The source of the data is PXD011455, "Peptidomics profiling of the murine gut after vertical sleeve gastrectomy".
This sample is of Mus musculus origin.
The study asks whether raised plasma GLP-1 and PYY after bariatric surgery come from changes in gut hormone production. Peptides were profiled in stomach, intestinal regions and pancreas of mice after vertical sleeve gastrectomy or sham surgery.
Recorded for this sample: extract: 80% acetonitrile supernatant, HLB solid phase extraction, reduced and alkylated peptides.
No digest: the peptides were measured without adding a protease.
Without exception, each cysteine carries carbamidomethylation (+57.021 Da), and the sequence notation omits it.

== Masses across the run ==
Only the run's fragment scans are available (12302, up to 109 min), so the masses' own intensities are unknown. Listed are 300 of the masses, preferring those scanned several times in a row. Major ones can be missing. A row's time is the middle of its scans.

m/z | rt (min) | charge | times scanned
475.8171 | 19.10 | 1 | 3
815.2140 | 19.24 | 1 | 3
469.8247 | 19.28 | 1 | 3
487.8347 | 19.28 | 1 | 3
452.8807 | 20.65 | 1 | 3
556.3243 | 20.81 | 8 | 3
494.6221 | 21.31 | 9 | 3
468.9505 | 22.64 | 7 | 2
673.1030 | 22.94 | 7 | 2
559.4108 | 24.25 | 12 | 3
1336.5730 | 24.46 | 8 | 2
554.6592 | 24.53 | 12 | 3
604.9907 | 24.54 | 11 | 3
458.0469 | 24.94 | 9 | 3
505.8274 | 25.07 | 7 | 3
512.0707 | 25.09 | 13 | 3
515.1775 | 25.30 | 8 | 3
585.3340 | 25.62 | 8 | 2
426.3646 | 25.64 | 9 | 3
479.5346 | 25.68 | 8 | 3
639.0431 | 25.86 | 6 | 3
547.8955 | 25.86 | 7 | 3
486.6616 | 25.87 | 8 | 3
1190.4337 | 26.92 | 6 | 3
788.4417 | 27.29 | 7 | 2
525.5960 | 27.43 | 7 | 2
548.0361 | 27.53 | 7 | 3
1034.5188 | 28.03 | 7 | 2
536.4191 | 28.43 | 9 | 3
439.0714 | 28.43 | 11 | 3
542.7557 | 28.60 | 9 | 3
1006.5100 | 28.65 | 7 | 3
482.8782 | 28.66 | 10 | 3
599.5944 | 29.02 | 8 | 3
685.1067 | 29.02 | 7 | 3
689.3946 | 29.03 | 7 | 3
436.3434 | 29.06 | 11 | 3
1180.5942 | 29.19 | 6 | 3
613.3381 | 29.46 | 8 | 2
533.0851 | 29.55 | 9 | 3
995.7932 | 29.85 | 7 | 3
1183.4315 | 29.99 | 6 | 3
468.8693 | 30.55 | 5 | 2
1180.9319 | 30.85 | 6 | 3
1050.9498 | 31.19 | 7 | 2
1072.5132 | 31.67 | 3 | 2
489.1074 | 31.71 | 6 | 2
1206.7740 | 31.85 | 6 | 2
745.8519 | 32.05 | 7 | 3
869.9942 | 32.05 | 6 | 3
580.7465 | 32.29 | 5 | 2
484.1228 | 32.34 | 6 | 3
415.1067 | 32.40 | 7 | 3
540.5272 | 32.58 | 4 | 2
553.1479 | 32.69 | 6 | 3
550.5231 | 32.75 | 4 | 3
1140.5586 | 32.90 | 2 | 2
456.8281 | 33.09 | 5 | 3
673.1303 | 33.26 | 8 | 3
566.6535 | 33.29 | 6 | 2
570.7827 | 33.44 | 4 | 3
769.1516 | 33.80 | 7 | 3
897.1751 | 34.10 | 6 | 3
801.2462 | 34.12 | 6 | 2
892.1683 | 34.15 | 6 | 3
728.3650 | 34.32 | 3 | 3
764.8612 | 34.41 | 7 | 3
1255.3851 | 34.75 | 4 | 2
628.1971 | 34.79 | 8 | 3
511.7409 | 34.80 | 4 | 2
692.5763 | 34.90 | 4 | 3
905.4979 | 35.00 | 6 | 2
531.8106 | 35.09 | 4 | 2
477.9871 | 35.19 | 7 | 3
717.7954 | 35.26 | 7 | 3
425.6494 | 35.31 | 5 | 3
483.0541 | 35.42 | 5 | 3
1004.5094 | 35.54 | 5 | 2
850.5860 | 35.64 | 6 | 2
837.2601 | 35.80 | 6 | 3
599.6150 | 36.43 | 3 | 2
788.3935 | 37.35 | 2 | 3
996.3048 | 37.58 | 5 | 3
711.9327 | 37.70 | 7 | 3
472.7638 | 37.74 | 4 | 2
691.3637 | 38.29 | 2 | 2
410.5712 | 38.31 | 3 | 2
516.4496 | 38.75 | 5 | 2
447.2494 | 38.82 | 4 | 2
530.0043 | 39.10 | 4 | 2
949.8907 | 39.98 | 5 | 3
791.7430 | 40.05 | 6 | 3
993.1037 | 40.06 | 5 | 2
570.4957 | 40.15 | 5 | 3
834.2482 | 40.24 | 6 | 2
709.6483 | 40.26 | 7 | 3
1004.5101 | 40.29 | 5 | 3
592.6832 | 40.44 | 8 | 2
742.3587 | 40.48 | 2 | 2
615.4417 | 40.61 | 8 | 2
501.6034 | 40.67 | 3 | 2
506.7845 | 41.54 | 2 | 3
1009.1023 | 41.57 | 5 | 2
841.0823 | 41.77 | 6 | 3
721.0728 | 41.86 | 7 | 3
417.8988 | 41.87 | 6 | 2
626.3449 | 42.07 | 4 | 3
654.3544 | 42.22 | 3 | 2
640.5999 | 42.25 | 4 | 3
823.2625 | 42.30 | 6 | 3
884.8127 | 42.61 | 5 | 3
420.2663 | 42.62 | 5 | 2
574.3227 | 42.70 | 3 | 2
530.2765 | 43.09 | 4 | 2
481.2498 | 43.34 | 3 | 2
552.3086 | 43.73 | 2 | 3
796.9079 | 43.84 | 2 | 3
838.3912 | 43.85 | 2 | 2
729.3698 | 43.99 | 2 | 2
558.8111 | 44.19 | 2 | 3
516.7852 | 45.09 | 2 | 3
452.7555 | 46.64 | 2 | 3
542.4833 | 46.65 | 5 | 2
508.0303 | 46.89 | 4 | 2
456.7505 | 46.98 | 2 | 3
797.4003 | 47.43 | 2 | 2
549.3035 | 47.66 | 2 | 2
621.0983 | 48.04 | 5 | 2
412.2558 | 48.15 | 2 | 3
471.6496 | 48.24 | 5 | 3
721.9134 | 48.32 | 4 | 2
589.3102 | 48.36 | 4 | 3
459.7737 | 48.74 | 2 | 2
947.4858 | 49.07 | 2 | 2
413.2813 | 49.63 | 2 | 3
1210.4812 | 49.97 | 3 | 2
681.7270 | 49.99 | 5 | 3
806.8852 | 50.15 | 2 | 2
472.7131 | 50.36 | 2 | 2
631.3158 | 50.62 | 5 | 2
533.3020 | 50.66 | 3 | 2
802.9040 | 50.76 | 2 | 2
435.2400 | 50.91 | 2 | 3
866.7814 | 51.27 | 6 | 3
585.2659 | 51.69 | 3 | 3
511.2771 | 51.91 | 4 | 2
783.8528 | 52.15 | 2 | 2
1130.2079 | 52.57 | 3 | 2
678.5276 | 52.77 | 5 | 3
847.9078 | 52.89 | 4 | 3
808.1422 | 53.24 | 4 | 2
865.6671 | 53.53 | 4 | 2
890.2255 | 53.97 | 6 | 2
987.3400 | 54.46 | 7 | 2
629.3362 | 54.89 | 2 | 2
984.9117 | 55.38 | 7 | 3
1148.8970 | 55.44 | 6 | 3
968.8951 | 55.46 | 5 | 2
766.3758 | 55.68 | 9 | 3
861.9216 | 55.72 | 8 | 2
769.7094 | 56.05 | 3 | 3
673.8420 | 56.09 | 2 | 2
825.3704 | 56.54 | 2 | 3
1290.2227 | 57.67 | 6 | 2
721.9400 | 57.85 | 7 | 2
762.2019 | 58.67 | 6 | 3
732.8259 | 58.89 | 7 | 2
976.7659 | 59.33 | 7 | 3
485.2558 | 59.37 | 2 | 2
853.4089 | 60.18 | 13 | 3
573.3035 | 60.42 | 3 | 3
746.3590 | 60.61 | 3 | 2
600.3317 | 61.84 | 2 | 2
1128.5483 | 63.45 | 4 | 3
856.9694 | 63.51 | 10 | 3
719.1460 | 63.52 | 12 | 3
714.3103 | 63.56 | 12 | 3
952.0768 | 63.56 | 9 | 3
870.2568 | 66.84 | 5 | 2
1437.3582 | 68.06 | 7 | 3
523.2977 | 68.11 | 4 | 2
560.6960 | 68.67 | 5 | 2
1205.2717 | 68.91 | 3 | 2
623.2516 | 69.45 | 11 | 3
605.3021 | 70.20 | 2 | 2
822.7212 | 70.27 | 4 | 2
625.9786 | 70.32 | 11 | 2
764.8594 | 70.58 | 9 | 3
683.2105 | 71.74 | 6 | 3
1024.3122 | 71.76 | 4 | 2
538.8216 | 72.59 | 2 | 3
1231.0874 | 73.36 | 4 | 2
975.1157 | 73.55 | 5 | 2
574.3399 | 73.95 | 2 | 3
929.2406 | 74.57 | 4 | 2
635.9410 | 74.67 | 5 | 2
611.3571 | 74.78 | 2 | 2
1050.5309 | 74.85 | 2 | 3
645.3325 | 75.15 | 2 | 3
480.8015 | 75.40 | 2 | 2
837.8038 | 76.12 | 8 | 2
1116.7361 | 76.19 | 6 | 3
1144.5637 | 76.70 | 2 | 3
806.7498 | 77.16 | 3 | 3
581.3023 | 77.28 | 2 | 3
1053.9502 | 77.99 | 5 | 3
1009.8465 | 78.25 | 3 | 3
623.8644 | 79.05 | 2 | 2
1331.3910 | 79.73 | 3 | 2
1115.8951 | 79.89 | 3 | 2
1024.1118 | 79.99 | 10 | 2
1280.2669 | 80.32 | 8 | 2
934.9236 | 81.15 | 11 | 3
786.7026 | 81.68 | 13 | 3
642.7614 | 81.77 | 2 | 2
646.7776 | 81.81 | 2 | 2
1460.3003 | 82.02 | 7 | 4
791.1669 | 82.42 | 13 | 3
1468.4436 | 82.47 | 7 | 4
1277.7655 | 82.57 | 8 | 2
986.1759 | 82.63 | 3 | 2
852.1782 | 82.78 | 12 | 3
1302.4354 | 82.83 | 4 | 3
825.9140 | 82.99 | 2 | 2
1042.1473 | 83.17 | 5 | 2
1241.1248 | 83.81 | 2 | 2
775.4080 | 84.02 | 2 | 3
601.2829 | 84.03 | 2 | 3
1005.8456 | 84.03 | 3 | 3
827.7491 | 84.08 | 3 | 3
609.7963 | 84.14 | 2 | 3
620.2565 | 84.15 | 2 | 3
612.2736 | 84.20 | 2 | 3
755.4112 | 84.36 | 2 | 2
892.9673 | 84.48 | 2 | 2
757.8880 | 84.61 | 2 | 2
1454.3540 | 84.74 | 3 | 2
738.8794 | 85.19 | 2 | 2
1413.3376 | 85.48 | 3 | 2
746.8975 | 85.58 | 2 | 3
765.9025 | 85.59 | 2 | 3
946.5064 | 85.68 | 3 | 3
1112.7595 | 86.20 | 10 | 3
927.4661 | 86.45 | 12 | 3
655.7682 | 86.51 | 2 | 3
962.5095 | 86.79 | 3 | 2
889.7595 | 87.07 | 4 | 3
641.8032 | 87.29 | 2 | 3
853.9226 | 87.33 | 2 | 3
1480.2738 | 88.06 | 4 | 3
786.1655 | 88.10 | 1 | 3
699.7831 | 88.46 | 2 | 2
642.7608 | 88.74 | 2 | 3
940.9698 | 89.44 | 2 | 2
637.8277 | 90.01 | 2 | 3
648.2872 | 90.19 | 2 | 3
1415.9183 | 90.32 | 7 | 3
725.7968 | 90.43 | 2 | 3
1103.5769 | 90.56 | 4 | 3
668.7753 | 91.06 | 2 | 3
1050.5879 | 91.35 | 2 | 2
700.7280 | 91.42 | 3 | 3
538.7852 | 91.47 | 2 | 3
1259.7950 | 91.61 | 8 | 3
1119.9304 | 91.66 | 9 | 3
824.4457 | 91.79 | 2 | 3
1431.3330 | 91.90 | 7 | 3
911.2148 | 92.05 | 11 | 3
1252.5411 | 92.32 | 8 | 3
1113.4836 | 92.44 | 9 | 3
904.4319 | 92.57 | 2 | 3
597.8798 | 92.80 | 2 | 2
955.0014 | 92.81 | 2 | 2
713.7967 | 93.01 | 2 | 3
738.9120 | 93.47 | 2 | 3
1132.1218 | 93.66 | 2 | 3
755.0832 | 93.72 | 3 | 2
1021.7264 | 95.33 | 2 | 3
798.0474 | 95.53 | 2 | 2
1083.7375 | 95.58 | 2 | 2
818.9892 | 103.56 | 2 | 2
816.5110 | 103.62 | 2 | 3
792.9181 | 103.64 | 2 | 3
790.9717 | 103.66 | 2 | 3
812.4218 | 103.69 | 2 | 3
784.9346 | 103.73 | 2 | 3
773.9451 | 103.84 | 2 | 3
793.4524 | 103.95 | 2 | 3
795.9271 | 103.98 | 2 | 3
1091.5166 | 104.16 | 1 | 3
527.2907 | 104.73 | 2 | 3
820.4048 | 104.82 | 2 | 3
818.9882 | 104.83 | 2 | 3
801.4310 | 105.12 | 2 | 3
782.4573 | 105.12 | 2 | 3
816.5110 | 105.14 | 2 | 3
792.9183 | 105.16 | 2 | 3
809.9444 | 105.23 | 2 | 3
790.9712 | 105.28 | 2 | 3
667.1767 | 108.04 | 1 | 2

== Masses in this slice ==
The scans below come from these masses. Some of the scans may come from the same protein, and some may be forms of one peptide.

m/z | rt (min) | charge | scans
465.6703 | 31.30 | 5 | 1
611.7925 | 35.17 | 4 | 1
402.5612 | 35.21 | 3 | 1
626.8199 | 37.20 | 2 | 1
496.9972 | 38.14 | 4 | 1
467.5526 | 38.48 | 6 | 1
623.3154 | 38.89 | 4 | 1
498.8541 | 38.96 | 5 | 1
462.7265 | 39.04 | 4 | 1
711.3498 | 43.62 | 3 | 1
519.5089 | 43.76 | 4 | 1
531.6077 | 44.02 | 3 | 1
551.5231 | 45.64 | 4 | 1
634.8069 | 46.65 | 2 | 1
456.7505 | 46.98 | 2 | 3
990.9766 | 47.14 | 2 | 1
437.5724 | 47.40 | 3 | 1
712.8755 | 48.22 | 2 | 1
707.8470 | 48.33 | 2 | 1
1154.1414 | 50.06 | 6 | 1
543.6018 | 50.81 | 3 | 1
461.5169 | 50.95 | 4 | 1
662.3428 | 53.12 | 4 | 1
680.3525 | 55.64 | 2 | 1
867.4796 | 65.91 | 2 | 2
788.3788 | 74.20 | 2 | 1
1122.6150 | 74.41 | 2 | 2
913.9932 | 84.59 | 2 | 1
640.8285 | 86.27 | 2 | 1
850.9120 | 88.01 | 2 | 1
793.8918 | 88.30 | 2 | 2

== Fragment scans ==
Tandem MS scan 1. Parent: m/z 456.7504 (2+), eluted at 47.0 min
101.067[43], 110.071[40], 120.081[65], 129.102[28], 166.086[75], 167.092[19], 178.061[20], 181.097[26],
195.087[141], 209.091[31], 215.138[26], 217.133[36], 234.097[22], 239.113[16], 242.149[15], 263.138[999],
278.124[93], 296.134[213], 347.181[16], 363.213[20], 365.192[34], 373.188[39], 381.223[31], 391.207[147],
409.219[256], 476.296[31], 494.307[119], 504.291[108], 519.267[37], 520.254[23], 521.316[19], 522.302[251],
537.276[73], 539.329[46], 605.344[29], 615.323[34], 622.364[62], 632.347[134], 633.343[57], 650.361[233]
Fragment matches:
y1: 166.09
y2: 263.14
b2: 195.09
b3: 296.13
b4: 409.22
b5: 522.30
b6: 650.36
y3-H2O: 373.19
b3-H2O: 278.12
b4-H2O: 391.21
b6-H2O: 632.35
a2: 167.09
a4: 381.22
a5: 494.31
a6: 622.36
internal TL: 215.14
internal HT: 239.11
internal IQ: 242.15
immonium H: 110.07
immonium F: 120.08
Top candidate: GHTLIQPF (90%)

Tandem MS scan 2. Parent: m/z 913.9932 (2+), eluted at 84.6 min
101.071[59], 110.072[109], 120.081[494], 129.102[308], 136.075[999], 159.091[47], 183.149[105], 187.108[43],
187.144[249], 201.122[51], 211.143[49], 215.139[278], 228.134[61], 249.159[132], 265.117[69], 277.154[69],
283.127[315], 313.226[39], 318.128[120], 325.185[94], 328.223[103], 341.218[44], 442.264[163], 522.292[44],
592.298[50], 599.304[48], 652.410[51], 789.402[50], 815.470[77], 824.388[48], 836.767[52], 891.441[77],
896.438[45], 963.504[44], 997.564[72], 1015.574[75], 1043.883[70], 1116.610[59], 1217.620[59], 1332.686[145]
Fragment matches:
y2: 283.13
b2: 215.14
b3: 328.22
b4: 442.26
b6: 652.41
b7: 815.47
b9: 1015.57
b10: 1116.61
b12: 1332.69
y2-H2O: 265.12
y5-H2O: 592.30
b5-NH3: 522.29
b9-H2O: 997.56
a2: 187.14
internal PI-CO: 183.15
internal SI: 201.12
internal PI: 211.14
internal LN: 228.13
internal IY-CO: 249.16
internal IY: 277.15
internal TTD: 318.13
internal LNP: 325.19
internal ILN: 341.22
immonium Y: 136.08
Top candidate: TILNPIYSITTDVLYT (99%)
From: Heterogeneous nuclear ribonucleoprotein L (Hnrnpl, Q8R081)

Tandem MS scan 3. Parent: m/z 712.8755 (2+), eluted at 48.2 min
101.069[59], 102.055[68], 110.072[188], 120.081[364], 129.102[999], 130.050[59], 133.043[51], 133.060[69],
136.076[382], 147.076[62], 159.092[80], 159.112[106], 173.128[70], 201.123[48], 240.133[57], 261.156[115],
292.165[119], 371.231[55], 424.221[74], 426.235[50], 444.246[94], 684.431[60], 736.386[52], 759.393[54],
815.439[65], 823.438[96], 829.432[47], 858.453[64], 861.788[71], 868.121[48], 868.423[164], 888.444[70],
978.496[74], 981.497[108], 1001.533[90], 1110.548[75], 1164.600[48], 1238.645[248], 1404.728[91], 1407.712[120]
Fragment matches:
y1: 133.06
y2: 261.16
y3: 424.22
y7: 868.42
y8: 981.50
y9: 1110.55
y10: 1238.65
b4: 444.25
b7: 759.39
b8: 888.44
b9: 1001.53
b10: 1164.60
b4-H2O: 426.24
a2: 159.11
internal KEI: 371.23
immonium E: 102.06
immonium Y: 136.08
Top candidate: SVKEIMAEIYKN (99%)
From: Cathepsin B (Ctsb, P10605)

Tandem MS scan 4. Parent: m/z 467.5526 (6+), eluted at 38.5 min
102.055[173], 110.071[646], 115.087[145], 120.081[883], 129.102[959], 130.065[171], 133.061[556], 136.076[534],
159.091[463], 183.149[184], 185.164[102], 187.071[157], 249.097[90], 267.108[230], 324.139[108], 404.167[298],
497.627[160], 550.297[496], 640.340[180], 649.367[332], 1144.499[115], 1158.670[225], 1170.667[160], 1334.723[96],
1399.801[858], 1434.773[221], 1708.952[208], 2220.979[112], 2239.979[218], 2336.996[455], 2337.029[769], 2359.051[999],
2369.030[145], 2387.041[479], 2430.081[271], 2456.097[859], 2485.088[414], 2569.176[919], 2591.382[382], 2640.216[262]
Fragment matches:
y1: 133.06
b2: 267.11
b3: 404.17
b5++: 324.14
b18: 2239.98
b19: 2387.04
y2-NH3: 187.07
b2-H2O: 249.10
b9-H2O: 1144.50
b19-H2O: 2369.03
a1: 102.06
a19: 2359.05
immonium H: 110.07
immonium F: 120.08
immonium Y: 136.08
immonium W: 159.09
Top candidate: (+42.01)-SHHWGYSKHNGPENWHKDFPIAN (90%)
From: Carbonic anhydrase 2 (Ca2, P00920)

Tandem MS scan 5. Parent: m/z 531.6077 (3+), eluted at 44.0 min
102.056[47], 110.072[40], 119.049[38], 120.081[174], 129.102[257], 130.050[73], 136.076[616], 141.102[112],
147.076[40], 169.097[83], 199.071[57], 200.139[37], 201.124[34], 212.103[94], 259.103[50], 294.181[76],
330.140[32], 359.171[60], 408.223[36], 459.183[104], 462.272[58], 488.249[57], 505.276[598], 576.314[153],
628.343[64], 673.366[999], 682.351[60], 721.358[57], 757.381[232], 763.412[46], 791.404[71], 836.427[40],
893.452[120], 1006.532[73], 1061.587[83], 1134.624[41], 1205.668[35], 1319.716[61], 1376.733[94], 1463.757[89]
Fragment matches:
y2: 294.18
y3: 408.22
y4: 505.28
y5: 576.31
y6: 673.37
y7: 836.43
y8: 893.45
y9: 1006.53
y10: 1134.62
y11: 1205.67
y12: 1319.72
y13: 1376.73
y14: 1463.76
b1: 130.05
b5: 459.18
b8: 757.38
y1-H2O: 129.10
y4-NH3: 488.25
b2-H2O: 199.07
b7-H2O: 682.35
a1: 102.06
internal PA-CO: 141.10
internal PA: 169.10
internal AK: 200.14
internal PN: 212.10
internal SGN: 259.10
internal SGNA: 330.14
internal PNF: 359.17
internal KIGY: 462.27
immonium F: 120.08
immonium Y: 136.08
Top candidate: (+42.01)-SSGNAKIGYPAPNFK (99%)
From: Peroxiredoxin-1 (Prdx1, P35700)

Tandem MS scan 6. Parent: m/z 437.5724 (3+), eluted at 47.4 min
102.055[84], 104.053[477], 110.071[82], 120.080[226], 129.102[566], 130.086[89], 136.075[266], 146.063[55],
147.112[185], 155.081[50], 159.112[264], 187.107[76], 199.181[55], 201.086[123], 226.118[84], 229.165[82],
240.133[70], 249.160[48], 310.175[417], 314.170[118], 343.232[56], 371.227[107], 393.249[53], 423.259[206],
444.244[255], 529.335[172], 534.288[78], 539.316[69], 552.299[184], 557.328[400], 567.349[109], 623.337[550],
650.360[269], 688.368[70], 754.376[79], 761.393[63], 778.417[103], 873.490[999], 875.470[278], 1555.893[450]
Compared with scan 3, the neutral mass is about 114.04 Da lighter. Shared peaks include scan 3's b4. Shifted by that mass: scan 3's y2 to 147.11 (y1 here), y3 to 310.18 (y2 here), y7 to 754.38 (y6 here).
Fragment matches:
y1: 147.11
y2: 310.18
y3: 423.26
y4: 552.30
y5: 623.34
y6: 754.38
b2: 187.11
b4: 444.24
b5: 557.33
b6: 688.37
y1-H2O: 129.10
y1-NH3: 130.09
y4-H2O: 534.29
b5-H2O: 539.32
a2: 159.11
a5: 529.34
internal AE: 201.09
internal AEI: 314.17
internal KEI: 371.23
immonium E: 102.06
immonium M: 104.05
immonium Y: 136.08
Top candidate: SVKEIMAEIYK (99%)
From: Cathepsin B (Ctsb, P10605)

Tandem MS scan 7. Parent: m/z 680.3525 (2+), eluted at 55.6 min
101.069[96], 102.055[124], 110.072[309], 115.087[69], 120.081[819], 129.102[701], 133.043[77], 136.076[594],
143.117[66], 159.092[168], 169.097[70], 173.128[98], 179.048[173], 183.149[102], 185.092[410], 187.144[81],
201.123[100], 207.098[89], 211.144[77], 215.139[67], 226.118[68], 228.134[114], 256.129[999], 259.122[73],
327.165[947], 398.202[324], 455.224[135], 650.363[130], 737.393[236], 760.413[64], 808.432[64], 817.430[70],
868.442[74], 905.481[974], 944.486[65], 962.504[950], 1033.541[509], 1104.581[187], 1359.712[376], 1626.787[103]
Fragment matches:
y5: 650.36
y6: 737.39
y7: 808.43
y8: 905.48
y9: 962.50
y10: 1033.54
y11: 1104.58
b2: 185.09
b3: 256.13
b4: 327.17
b5: 398.20
b6: 455.22
y9-H2O: 944.49
a3: 228.13
internal PA: 169.10
internal AGP: 226.12
immonium Q: 101.07
immonium F: 120.08
Top candidate: (+42.01)-AAAAAGPASSQRLF (99%)
From: Protein SGT1 homolog (Sugt1, Q9CX34)

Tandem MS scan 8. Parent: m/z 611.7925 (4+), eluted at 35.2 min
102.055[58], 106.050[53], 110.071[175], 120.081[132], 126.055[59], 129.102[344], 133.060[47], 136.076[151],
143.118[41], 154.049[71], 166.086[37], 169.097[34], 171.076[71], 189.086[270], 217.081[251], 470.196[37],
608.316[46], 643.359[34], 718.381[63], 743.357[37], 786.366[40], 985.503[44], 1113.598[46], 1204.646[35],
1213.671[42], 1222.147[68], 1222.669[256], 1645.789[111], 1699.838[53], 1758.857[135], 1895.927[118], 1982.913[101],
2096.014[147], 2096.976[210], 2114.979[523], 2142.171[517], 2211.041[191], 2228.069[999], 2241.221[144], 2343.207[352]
Fragment matches:
y1: 133.06
y4: 470.20
y19: 2114.98
y20: 2228.07
y20+++: 743.36
y21+++: 786.37
b2: 217.08
y19-H2O: 2096.98
y20-NH3: 2211.04
a2: 189.09
immonium E: 102.06
immonium H: 110.07
Top candidate: SELANARDESKKTANDMIHAEN (60%)
From: Moesin (Msn, P26041), if the peptide is right

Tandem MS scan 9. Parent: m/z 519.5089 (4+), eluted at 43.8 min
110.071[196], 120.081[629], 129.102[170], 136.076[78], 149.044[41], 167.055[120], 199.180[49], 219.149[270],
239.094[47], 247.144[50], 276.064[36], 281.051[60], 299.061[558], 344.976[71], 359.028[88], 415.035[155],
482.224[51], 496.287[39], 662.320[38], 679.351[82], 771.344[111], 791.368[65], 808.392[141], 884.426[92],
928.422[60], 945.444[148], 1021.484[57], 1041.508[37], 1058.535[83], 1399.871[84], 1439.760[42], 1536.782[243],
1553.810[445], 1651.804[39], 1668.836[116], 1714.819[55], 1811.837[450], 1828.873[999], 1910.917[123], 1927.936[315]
Fragment matches:
y5: 679.35
y6: 808.39
y7: 945.44
y8: 1058.54
y12: 1553.81
y13: 1668.84
y14: 1828.87
y15: 1927.94
b2: 247.14
y5-NH3: 662.32
y6-NH3: 791.37
y7-NH3: 928.42
y8-NH3: 1041.51
y12-NH3: 1536.78
y13-NH3: 1651.80
y15-NH3: 1910.92
a2: 219.15
internal CD: 276.06
internal IRPE: 496.29
immonium H: 110.07
immonium F: 120.08
immonium Y: 136.08
Top candidate: FVCDIRPEIHENYRIN (99%)
From: V-type proton ATPase subunit G 1 (Atp6v1g1, Q9CR51)

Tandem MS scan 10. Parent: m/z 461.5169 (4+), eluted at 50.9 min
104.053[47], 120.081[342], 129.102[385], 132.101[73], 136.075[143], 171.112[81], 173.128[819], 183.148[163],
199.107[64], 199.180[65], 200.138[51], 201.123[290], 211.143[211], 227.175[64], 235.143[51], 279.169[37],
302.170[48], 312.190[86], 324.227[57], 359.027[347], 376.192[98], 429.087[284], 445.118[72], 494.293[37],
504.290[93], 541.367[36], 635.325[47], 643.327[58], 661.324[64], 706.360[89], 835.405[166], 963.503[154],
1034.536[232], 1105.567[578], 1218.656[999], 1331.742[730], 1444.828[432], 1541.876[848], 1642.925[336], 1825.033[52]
Fragment matches:
y3: 376.19
y4: 504.29
y5: 635.33
y6: 706.36
y7: 835.41
y8: 963.50
y9: 1034.54
y10: 1105.57
y11: 1218.66
y12: 1331.74
y13: 1444.83
y14: 1541.88
y15: 1642.93
b2: 201.12
b3: 302.17
b5-H2O: 494.29
a2: 173.13
internal TP-CO: 171.11
internal PL-CO: 183.15
internal TP: 199.11
internal LI-CO: 199.18
internal AK: 200.14
internal PL: 211.14
internal LI: 227.18
internal LTP: 312.19
internal PLI: 324.23
immonium M: 104.05
Top candidate: SLTPLILAAKEAMKSNR (99%)
From: Serine/threonine-protein kinase PAK 2 (Pak2, Q8CIN4)

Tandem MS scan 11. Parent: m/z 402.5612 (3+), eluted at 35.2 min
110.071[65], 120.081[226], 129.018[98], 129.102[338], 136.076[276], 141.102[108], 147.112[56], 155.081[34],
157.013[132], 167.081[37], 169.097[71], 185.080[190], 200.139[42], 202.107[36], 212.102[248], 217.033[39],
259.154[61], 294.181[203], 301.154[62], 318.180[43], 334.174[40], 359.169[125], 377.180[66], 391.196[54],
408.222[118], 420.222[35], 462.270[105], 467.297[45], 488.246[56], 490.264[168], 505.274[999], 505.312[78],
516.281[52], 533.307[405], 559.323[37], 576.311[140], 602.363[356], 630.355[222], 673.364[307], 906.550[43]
Compared with scan 5, this peptide measures about 387.14 Da lighter. The peaks in common include that scan's y2, y3, y4, y5 and y6.
Fragment matches:
y1: 147.11
y2: 294.18
y3: 408.22
y4: 505.27
y5: 576.31
y6: 673.36
b2: 200.14
b5: 533.31
b6: 630.36
y1-H2O: 129.10
y3-NH3: 391.20
y4-NH3: 488.25
b5-NH3: 516.28
a5: 505.31
a6: 602.36
internal PA-CO: 141.10
internal PA: 169.10
internal PN: 212.10
internal IGY: 334.17
internal PNF: 359.17
internal KIGY: 462.27
immonium F: 120.08
immonium Y: 136.08
Top candidate: AKIGYPAPNFK (99%)
From: Peroxiredoxin-1 (Prdx1, P35700)

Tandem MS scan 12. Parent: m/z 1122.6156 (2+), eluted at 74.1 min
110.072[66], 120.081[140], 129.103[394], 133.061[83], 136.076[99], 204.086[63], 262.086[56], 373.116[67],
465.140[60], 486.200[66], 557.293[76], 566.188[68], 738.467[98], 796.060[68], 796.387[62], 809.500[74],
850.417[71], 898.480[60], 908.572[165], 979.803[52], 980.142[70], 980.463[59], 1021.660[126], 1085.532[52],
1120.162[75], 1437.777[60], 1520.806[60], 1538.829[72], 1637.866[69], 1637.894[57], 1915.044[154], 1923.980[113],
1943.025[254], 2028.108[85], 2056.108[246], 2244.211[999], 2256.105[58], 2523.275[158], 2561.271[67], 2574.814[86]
Fragment matches:
b7: 738.47
b8: 809.50
b9: 908.57
b10: 1021.66
b14: 1437.78
b15: 1538.83
b16: 1637.89
b18++: 898.48
b19: 1943.03
b20: 2056.11
b15-H2O: 1520.81
a19: 1915.04
immonium F: 120.08
Top candidate: (+42.01)-AGRGKLIAVIGDEDTVTGFLLG (90%)
From: V-type proton ATPase subunit F (Atp6v1f, Q9D1K2)

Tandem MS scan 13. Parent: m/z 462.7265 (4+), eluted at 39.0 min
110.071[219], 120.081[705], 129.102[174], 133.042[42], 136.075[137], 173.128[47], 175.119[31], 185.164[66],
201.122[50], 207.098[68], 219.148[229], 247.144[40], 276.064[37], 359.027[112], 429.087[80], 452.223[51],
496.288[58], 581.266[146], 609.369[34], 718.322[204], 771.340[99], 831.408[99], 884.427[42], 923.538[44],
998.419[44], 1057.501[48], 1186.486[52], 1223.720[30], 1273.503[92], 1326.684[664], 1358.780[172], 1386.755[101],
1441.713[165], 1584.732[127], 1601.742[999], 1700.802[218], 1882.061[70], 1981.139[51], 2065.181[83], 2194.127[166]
Against scan 9, this peptide measures about 227.13 Da lighter. Recurring here: that scan's b2. Moved by the same mass: that scan's y5 to 452.22 (y3 here), y6 to 581.27 (y4 here), y7 to 718.32 (y5 here), y8 to 831.41 (y6 here), y12 to 1326.68 (y10 here).
Fragment matches:
y1: 175.12
y3: 452.22
y4: 581.27
y5: 718.32
y6: 831.41
y8: 1057.50
y10: 1326.68
y11: 1441.71
y12: 1601.74
y13: 1700.80
b2: 247.14
a2: 219.15
internal CD: 276.06
internal IRPE: 496.29
immonium H: 110.07
immonium F: 120.08
immonium C(cam): 133.04
immonium Y: 136.08
Top candidate: FVCDIRPEIHENYR (99%)
From: V-type proton ATPase subunit G 1 (Atp6v1g1, Q9CR51)

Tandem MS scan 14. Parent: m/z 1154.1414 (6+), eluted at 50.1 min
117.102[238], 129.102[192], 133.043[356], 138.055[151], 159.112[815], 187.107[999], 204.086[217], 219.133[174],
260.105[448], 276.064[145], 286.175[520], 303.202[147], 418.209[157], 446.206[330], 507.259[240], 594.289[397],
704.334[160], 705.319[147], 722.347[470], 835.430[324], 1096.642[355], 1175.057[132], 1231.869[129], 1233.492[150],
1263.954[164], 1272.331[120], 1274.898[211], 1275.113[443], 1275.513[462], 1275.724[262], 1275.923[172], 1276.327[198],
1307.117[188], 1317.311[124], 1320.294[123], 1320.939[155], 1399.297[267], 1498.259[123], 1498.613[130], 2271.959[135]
Fragment matches: none
Top candidate: unidentified

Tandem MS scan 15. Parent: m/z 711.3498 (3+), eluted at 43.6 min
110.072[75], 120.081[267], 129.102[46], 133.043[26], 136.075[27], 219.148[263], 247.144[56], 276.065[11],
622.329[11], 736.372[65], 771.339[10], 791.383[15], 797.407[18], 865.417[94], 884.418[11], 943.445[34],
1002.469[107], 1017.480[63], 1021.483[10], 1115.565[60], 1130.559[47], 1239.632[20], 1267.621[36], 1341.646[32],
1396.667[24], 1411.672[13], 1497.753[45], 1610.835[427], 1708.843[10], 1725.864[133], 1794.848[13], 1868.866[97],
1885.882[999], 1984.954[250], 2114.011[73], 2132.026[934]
Relative to scan 9, the neutral mass is about 57.02 Da heavier. Recurring here: scan 9's b2. Moved by the same mass: scan 9's y5 to 736.37 (y6 here), y6 to 865.42 (y7 here), y7 to 1002.47 (y8 here), y8 to 1115.57 (y9 here), y12 to 1610.84 (y13 here).
Fragment matches:
y5: 622.33
y6: 736.37
y7: 865.42
y8: 1002.47
y9: 1115.57
y11: 1341.65
y12: 1497.75
y13: 1610.84
y14: 1725.86
y15: 1885.88
y15++: 943.45
y16: 1984.95
b2: 247.14
b6: 791.38
b8: 1017.48
b9: 1130.56
b10: 1267.62
b11: 1396.67
y13-NH3++: 797.41
y14-NH3: 1708.84
y15-NH3: 1868.87
a2: 219.15
a10: 1239.63
parent: 2132.03
internal CD: 276.07
immonium H: 110.07
immonium F: 120.08
immonium C(cam): 133.04
immonium Y: 136.08
Top candidate: FVCDIRPEIHENYRING (99%)
From: V-type proton ATPase subunit G 1 (Atp6v1g1, Q9CR51)

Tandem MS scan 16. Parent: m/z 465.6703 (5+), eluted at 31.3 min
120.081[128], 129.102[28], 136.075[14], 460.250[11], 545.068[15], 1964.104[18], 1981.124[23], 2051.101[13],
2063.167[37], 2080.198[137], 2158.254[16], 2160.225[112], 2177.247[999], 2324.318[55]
Fragment matches:
y4: 460.25
y17: 1981.12
y18: 2080.20
y19: 2177.25
y17-NH3: 1964.10
y18-NH3: 2063.17
y19-NH3: 2160.23
parent: 2324.32
immonium F: 120.08
immonium Y: 136.08
Top candidate: FPVGRVHRLLRKGNYAERVG (60%)
From: Histone H2A.J (H2aj, Q8R1M2) (or a close relative), if the peptide is right

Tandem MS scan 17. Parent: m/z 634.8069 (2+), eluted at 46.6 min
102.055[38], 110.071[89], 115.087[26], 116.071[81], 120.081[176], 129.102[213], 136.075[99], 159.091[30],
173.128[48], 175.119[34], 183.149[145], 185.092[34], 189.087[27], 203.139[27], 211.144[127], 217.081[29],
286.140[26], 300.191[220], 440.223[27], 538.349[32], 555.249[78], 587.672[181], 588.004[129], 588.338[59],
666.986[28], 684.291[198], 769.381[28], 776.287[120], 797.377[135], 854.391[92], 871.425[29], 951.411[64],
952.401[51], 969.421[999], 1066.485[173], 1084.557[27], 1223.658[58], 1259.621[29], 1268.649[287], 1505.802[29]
Fragment matches:
y2: 203.14
y3: 300.19
b4: 440.22
b5: 555.25
b6: 684.29
b7: 797.38
b8: 854.39
b9: 969.42
b10: 1066.49
b9-H2O: 951.41
b9-NH3: 952.40
a7: 769.38
internal PL-CO: 183.15
internal PL: 211.14
internal IGD: 286.14
immonium E: 102.06
Top candidate: RGPEDEIGDPLA (98%)
From: Prolow-density lipoprotein receptor-related protein 1 (Lrp1, Q91ZX7)

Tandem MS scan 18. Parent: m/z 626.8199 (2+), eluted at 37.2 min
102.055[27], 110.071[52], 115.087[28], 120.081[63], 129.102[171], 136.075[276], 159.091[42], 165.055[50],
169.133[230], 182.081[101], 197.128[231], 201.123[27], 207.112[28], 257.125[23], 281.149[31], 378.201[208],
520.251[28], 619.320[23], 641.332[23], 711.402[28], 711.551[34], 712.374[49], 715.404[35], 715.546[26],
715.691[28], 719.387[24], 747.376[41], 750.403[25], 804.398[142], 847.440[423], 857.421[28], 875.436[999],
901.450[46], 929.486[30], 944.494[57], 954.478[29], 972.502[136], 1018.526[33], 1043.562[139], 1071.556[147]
Fragment matches:
y1: 182.08
y2: 281.15
y3: 378.20
y10: 1018.53
b4: 520.25
b5: 619.32
b7: 747.38
b8: 804.40
b9: 875.44
b11: 1071.56
b9-H2O: 857.42
b10-H2O: 954.48
a2: 207.11
a7: 719.39
a9: 847.44
a11: 1043.56
internal PV-CO: 169.13
internal PV: 197.13
internal GAGA: 257.13
immonium E: 102.06
immonium Y: 136.08
Top candidate: YAERVGAGAPVY (99%)
From: Histone H2A.J (H2aj, Q8R1M2) (or a close relative)

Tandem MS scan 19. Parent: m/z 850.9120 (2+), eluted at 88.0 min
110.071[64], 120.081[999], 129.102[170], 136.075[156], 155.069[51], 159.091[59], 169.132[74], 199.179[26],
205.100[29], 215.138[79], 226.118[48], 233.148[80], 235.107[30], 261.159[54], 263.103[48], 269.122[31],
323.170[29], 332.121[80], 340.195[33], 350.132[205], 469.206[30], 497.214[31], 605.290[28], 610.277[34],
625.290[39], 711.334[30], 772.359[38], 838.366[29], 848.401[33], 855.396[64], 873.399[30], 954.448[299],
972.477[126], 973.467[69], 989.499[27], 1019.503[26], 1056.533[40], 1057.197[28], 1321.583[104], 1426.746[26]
Fragment matches:
y2: 233.15
b3: 269.12
b7: 625.29
b8: 772.36
b9: 873.40
b10: 972.48
b13: 1321.58
y2-H2O: 215.14
y6-H2O: 711.33
b9-H2O: 855.40
b10-H2O: 954.45
internal FS: 235.11
internal FL: 261.16
internal DF: 263.10
internal FSD-H2O: 332.12
internal FSD: 350.13
immonium F: 120.08
Top candidate: NGPVEGAFTVFSDFLT (90%)
From: Cathepsin B (Ctsb, P10605)

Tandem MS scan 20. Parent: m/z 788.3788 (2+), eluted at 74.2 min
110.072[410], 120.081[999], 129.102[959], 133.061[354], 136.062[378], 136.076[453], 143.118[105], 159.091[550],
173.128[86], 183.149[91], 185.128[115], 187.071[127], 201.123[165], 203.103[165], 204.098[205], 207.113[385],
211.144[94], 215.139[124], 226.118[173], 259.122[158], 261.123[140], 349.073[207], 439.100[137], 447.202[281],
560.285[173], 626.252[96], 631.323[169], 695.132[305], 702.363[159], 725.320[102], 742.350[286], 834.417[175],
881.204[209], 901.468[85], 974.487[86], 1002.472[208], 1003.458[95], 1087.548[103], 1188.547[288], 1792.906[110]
Fragment matches:
y1: 133.06
y2: 204.10
y7: 834.42
b7: 742.35
b9: 1002.47
b10: 1188.55
y2-NH3: 187.07
b6-NH3: 626.25
b7-NH3: 725.32
internal PYW: 447.20
internal PYWL: 560.29
internal PYWLA: 631.32
internal PYWLAA: 702.36
immonium Y: 136.08
immonium W: 159.09
Top candidate: WGVENGVPYWLAAN (90%)
From: Cathepsin B (Ctsb, P10605)

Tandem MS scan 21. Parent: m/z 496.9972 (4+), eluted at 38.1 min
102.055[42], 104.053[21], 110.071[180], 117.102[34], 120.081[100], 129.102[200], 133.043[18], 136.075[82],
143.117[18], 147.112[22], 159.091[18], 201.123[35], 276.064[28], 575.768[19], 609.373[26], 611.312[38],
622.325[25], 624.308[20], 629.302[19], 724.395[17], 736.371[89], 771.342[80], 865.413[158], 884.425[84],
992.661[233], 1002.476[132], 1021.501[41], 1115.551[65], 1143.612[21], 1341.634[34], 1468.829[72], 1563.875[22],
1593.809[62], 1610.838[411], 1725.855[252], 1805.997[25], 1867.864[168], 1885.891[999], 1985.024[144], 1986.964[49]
Compared with scan 15, this peptide measures about 147.07 Da lighter. Shared peaks include that scan's y6, y7, y8, y9, y11, y13, y14 and y15.
Fragment matches:
y5: 622.33
y6: 736.37
y7: 865.41
y8: 1002.48
y9: 1115.55
y11: 1341.63
y13: 1610.84
y14: 1725.86
y15: 1885.89
y15+++: 629.30
y13-NH3: 1593.81
y15-H2O: 1867.86
internal CD: 276.06
immonium E: 102.06
immonium H: 110.07
immonium C(cam): 133.04
immonium Y: 136.08
Top candidate: VCDIRPEIHENYRING (99%)
From: V-type proton ATPase subunit G 1 (Atp6v1g1, Q9CR51)

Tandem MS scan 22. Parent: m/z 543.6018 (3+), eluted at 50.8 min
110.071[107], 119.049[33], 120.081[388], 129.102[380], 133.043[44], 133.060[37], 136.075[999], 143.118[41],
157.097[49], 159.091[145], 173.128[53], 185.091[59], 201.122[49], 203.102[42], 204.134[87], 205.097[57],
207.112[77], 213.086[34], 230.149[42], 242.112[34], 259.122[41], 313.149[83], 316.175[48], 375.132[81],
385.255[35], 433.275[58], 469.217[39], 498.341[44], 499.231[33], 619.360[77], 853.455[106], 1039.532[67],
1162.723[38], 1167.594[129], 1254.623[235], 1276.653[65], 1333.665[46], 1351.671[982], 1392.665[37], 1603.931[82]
Fragment matches:
y2: 204.13
y4: 433.28
y5: 619.36
y7: 853.46
y8: 1039.53
y10: 1167.59
y11: 1254.62
y12: 1351.67
y12-H2O: 1333.67
internal PS-CO: 157.10
internal PS: 185.09
internal TK: 230.15
internal PSG: 242.11
internal PSGA: 313.15
internal PSGAW: 499.23
immonium F: 120.08
immonium Y: 136.08
immonium W: 159.09
Top candidate: GGYPSGAWSFWTKKG (99%)
From: Cathepsin B (Ctsb, P10605)

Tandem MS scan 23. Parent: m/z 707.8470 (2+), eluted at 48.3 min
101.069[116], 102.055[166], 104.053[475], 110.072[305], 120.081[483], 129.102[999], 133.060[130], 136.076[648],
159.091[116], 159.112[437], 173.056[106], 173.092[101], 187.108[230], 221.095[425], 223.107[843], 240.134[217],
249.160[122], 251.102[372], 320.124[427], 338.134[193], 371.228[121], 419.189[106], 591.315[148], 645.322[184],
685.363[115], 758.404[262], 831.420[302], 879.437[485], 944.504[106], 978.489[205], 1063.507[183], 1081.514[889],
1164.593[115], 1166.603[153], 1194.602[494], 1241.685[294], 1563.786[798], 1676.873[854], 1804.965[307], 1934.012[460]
Fragment matches:
y2: 221.10
y5: 591.32
y9: 978.49
y11: 1164.59
b2: 251.10
b3: 338.13
b10: 1081.51
b11: 1194.60
b3-H2O: 320.12
b4-H2O: 419.19
b10-H2O: 1063.51
a2: 223.11
a11: 1166.60
internal SV-CO: 159.11
internal SV: 187.11
internal KEI: 371.23
immonium E: 102.06
immonium M: 104.05
immonium Y: 136.08
Top candidate: SYSVSNSVKEIMA (99%)
From: Cathepsin B (Ctsb, P10605)

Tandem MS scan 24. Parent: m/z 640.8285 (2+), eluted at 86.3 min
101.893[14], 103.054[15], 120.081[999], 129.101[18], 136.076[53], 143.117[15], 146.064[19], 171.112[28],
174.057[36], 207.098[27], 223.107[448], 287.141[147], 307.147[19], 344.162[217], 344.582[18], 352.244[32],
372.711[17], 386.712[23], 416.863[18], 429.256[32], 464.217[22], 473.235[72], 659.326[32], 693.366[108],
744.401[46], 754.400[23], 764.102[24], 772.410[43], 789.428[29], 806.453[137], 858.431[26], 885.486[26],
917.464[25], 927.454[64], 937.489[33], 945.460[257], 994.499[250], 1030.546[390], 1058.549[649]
Fragment matches:
y2: 223.11
y6: 693.37
y7: 806.45
y8: 937.49
y9: 994.50
b1: 174.06
b2: 287.14
b3: 344.16
b7: 858.43
b8: 945.46
b8++: 473.24
b9: 1058.55
y7-NH3: 789.43
b8-H2O: 927.45
a1: 146.06
a8: 917.46
a9: 1030.55
internal LG-CO: 143.12
internal LG: 171.11
immonium F: 120.08
Top candidate: (+42.01)-MLGMIRNSLFG (99%)
From: Heme-binding protein 1 (Hebp1, Q9R257)

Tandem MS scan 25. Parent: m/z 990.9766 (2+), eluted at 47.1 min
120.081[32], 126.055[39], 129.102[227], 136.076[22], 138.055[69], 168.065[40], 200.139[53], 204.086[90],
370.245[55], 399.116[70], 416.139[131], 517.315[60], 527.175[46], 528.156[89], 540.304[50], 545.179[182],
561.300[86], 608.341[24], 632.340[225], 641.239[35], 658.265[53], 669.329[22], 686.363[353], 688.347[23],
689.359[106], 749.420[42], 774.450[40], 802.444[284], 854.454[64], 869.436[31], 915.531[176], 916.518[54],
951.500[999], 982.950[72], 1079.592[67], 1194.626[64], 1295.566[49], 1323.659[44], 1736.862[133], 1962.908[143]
Fragment matches:
y6: 686.36
y8: 854.45
y9: 951.50
y10: 1079.59
y10++: 540.30
y11: 1194.63
y12: 1323.66
y16: 1736.86
b4: 416.14
b5: 545.18
b6: 658.27
b12: 1295.57
y6-NH3: 669.33
b4-NH3: 399.12
b5-H2O: 527.18
b5-NH3: 528.16
b6-NH3: 641.24
Top candidate: (+42.01)-SDNGELEDKPPAPPVRMS (90%)
From: Serine/threonine-protein kinase PAK 2 (Pak2, Q8CIN4)

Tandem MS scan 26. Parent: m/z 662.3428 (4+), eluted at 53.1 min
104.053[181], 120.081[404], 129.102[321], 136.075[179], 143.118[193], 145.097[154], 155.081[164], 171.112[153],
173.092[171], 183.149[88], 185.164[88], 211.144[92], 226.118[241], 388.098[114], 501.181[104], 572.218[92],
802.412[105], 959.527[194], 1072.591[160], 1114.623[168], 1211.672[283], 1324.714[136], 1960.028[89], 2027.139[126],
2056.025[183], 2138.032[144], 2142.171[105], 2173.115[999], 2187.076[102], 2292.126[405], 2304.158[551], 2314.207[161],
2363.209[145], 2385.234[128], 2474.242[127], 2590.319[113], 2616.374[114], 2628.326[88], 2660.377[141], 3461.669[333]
Fragment matches:
y19: 2173.12
y20: 2304.16
y22: 2474.24
b2: 173.09
y21-H2O: 2385.23
b2-H2O: 155.08
b3-H2O: 226.12
a2: 145.10
internal AV-CO: 143.12
internal AV: 171.11
immonium M: 104.05
immonium F: 120.08
immonium Y: 136.08
Top candidate: ATAVMPDGQFKDISLSEYKGKYVV (60%)
From: Peroxiredoxin-1 (Prdx1, P35700), if the peptide is right

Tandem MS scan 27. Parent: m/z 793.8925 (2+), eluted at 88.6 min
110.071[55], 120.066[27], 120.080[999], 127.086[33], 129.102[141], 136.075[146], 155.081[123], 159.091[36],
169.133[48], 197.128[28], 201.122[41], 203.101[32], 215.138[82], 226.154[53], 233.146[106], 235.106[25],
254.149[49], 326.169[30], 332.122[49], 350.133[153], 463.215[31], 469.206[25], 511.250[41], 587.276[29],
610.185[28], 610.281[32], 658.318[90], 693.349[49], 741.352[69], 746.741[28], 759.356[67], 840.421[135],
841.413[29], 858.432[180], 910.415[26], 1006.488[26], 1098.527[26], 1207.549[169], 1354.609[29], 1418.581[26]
Against scan 19, the neutral mass is about 114.04 Da lighter. Recurring here: that scan's y2. Moved by the same mass: that scan's b3 to 155.08 (b2 here), b7 to 511.25 (b6 here), b8 to 658.32 (b7 here), b9 to 759.36 (b8 here), b10 to 858.43 (b9 here).
Fragment matches:
y1: 120.07
y2: 233.15
b2: 155.08
b3: 254.15
b6: 511.25
b7: 658.32
b8: 759.36
b9: 858.43
b12: 1207.55
b13: 1354.61
y2-H2O: 215.14
b8-H2O: 741.35
b9-H2O: 840.42
a2: 127.09
a3: 226.15
internal PV-CO: 169.13
internal PV: 197.13
internal TV: 201.12
internal FS: 235.11
internal PVE: 326.17
internal FSD-H2O: 332.12
internal FSD: 350.13
internal SDFL: 463.22
immonium F: 120.08
Top candidate: GPVEGAFTVFSDFLT (99%)
From: Cathepsin B (Ctsb, P10605)

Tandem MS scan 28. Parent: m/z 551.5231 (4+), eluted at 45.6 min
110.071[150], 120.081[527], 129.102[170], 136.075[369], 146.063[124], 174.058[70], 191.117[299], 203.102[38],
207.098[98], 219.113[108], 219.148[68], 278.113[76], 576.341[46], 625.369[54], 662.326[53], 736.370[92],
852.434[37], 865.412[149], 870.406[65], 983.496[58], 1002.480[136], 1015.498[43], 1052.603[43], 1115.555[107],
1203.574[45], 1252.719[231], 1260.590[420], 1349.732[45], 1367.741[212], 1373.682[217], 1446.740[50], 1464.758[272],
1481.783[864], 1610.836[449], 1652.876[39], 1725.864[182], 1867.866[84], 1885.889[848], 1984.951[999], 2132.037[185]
Compared with scan 15, the neutral mass is about 71.04 Da heavier. The peaks in common include that scan's y6, y7, y8, y9, y13, y14, y15 and y16.
Fragment matches:
y6: 736.37
y7: 865.41
y8: 1002.48
y9: 1115.56
y13: 1610.84
y14: 1725.86
y15: 1885.89
y16: 1984.95
y16+++: 662.33
y17: 2132.04
b2: 219.11
y15-H2O: 1867.87
a2: 191.12
internal NY: 278.11
immonium H: 110.07
immonium F: 120.08
immonium Y: 136.08
Top candidate: AFVCDIRPEIHENYRING (99%)
From: V-type proton ATPase subunit G 1 (Atp6v1g1, Q9CR51)

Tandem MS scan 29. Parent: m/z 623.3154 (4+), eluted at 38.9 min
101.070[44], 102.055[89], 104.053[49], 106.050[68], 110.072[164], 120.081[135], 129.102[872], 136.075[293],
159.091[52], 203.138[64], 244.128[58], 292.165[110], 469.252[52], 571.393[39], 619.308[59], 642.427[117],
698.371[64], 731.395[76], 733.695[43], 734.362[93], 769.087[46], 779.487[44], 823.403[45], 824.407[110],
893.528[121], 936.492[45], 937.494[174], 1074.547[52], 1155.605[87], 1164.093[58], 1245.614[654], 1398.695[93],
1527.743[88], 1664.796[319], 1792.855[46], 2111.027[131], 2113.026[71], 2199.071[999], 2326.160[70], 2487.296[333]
Fragment matches:
y5: 571.39
y6: 642.43
y7: 779.49
y9: 893.53
y11: 1155.61
y14: 1398.70
y15: 1527.74
y16: 1664.80
y21: 2199.07
y21+++: 733.70
y22++: 1164.09
b2: 292.17
parent++: 1245.61
internal SGV: 244.13
immonium E: 102.06
immonium M: 104.05
immonium H: 110.07
immonium Y: 136.08
Top candidate: YKSGVYKHEAGDMMGGHAIRILG (90%)
From: Cathepsin B (Ctsb, P10605)

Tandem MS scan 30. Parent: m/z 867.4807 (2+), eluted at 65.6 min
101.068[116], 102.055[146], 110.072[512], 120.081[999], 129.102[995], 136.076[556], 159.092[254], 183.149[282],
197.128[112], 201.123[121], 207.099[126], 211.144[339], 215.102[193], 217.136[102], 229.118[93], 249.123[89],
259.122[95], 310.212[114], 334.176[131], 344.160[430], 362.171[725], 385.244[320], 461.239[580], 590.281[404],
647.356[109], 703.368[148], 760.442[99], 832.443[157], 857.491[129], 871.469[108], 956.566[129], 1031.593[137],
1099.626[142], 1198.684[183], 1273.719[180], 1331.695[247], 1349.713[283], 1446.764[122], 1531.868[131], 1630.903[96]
Fragment matches:
y4: 385.24
y10: 1031.59
y12: 1273.72
b2: 215.10
b3: 362.17
b4: 461.24
b5: 590.28
b6: 703.37
b12: 1349.71
b13: 1446.76
b3-H2O: 344.16
b12-H2O: 1331.70
a3: 334.18
internal PL-CO: 183.15
internal LS: 201.12
internal PL: 211.14
internal VE: 229.12
internal TF: 249.12
internal PLV: 310.21
immonium E: 102.06
immonium F: 120.08
Top candidate: (+42.01)-ATFVELSTKAKMPLVG (45%); (+42.01)-ATFVELSTKAKMPIVG (45%)
From: Aldo-keto reductase family 1 member B7 (Akr1b7, P21300) (or a close relative)

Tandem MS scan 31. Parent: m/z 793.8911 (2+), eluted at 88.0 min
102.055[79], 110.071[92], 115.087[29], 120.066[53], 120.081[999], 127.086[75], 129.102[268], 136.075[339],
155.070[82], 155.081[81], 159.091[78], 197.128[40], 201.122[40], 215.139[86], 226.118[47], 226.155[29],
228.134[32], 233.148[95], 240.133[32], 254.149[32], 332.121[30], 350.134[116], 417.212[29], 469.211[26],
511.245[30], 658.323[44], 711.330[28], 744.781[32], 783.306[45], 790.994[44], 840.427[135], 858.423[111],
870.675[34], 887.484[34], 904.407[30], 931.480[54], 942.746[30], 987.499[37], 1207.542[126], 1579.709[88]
Same precursor as scan 27. The peaks in common include scan 27's b2, b3, b6, b7, b9, b12, y1 and y2.
Fragment matches:
y1: 120.07
y2: 233.15
b2: 155.08
b3: 254.15
b6: 511.25
b7: 658.32
b9: 858.42
b12: 1207.54
y1-H2O: 102.06
y2-H2O: 215.14
y6-H2O: 711.33
b9-H2O: 840.43
b10-H2O: 987.50
a2: 127.09
a3: 226.16
internal PV: 197.13
internal TV: 201.12
internal FSD-H2O: 332.12
internal FSD: 350.13
immonium F: 120.08
Top candidate: GPVEGAFTVFSDFLT (99%)
From: Cathepsin B (Ctsb, P10605)

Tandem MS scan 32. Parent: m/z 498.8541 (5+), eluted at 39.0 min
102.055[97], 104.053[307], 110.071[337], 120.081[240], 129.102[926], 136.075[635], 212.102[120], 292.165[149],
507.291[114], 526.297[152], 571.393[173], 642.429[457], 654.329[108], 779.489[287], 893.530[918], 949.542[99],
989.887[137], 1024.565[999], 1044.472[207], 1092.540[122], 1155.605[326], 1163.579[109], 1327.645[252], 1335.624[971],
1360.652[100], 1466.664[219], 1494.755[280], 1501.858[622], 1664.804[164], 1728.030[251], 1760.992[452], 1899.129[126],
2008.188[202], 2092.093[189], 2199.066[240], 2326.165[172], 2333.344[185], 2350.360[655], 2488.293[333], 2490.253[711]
The same neutral mass as scan 29, in a different charge state and at about the same time. Shared peaks include that scan's b2, y5, y6, y7, y9, y11, y16 and y21.
Fragment matches:
y5: 571.39
y6: 642.43
y7: 779.49
y9: 893.53
y10: 1024.57
y11: 1155.61
y13: 1327.65
y16: 1664.80
y21: 2199.07
b2: 292.17
b9: 1092.54
b10: 1163.58
b12: 1335.62
b13: 1466.66
immonium E: 102.06
immonium M: 104.05
immonium H: 110.07
immonium Y: 136.08
Top candidate: YKSGVYKHEAGDMMGGHAIRILG (90%)
From: Cathepsin B (Ctsb, P10605)

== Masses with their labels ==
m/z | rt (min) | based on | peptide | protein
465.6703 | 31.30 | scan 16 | FPVGRVHRLLRKGNYAERVG (uncertain) | H2aj (or a close relative), if the peptide is right
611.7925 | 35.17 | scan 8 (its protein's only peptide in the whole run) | SELANARDESKKTANDMIHAEN (uncertain) | Msn, if the peptide is right (rests on one peptide)
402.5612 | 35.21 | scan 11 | AKIGYPAPNFK | Prdx1
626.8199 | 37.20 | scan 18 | YAERVGAGAPVY | H2aj (or a close relative)
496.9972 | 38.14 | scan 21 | VCDIRPEIHENYRING | Atp6v1g1
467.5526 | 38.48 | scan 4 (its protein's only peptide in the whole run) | (+42.01)-SHHWGYSKHNGPENWHKDFPIAN | Ca2 (rests on one peptide)
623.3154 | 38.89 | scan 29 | YKSGVYKHEAGDMMGGHAIRILG | Ctsb
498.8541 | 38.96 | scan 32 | YKSGVYKHEAGDMMGGHAIRILG | Ctsb
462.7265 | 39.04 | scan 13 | FVCDIRPEIHENYR | Atp6v1g1
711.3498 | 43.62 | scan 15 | FVCDIRPEIHENYRING | Atp6v1g1
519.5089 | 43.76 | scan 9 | FVCDIRPEIHENYRIN | Atp6v1g1
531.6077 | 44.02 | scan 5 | (+42.01)-SSGNAKIGYPAPNFK | Prdx1
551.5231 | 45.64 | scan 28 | AFVCDIRPEIHENYRING | Atp6v1g1
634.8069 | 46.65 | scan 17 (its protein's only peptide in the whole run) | RGPEDEIGDPLA | Lrp1 (rests on one peptide)
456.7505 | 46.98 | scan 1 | GHTLIQPF | -
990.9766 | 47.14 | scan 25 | (+42.01)-SDNGELEDKPPAPPVRMS | Pak2
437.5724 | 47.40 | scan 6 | SVKEIMAEIYK | Ctsb
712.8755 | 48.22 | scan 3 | SVKEIMAEIYKN | Ctsb
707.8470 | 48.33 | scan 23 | SYSVSNSVKEIMA | Ctsb
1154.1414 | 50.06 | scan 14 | not assigned | -
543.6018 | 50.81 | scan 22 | GGYPSGAWSFWTKKG | Ctsb
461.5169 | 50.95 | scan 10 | SLTPLILAAKEAMKSNR | Pak2
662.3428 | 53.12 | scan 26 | ATAVMPDGQFKDISLSEYKGKYVV (uncertain) | Prdx1, if the peptide is right
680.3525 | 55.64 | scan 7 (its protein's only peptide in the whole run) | (+42.01)-AAAAAGPASSQRLF | Sugt1 (rests on one peptide)
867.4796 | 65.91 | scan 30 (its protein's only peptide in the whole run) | (+42.01)-ATFVELSTKAKMPLVG (I or L uncertain) | Akr1b7 (or a close relative) (rests on one peptide)
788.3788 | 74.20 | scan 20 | WGVENGVPYWLAAN | Ctsb
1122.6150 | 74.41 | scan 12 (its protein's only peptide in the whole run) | (+42.01)-AGRGKLIAVIGDEDTVTGFLLG | Atp6v1f (rests on one peptide)
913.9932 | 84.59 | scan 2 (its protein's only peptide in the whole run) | TILNPIYSITTDVLYT | Hnrnpl (rests on one peptide)
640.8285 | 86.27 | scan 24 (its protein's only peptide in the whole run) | (+42.01)-MLGMIRNSLFG | Hebp1 (rests on one peptide)
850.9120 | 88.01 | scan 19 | NGPVEGAFTVFSDFLT | Ctsb
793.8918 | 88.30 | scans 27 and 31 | GPVEGAFTVFSDFLT | Ctsb

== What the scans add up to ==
- Scans 3, 6, 19, 20, 22, 23, 27, 29, 31 and 32: 8 peptides of Cathepsin B (Ctsb, P10605). These scans cover residues 152-166 and 229-298 of its 339 residues.
- Scans 5 and 11: 2 peptides of Peroxiredoxin-1 (Prdx1, P35700). These scans cover residues 2-16 of its 199 residues. Scan 26 may belong here too.
- Scans 9, 13, 15, 21 and 28: 5 peptides of V-type proton ATPase subunit G 1 (Atp6v1g1, Q9CR51). These scans cover residues 101-118 of its 118 residues.
- Scans 10 and 25: 2 peptides of Serine/threonine-protein kinase PAK 2 (Pak2, Q8CIN4). These scans cover residues 2-19 and 508-524 of its 524 residues.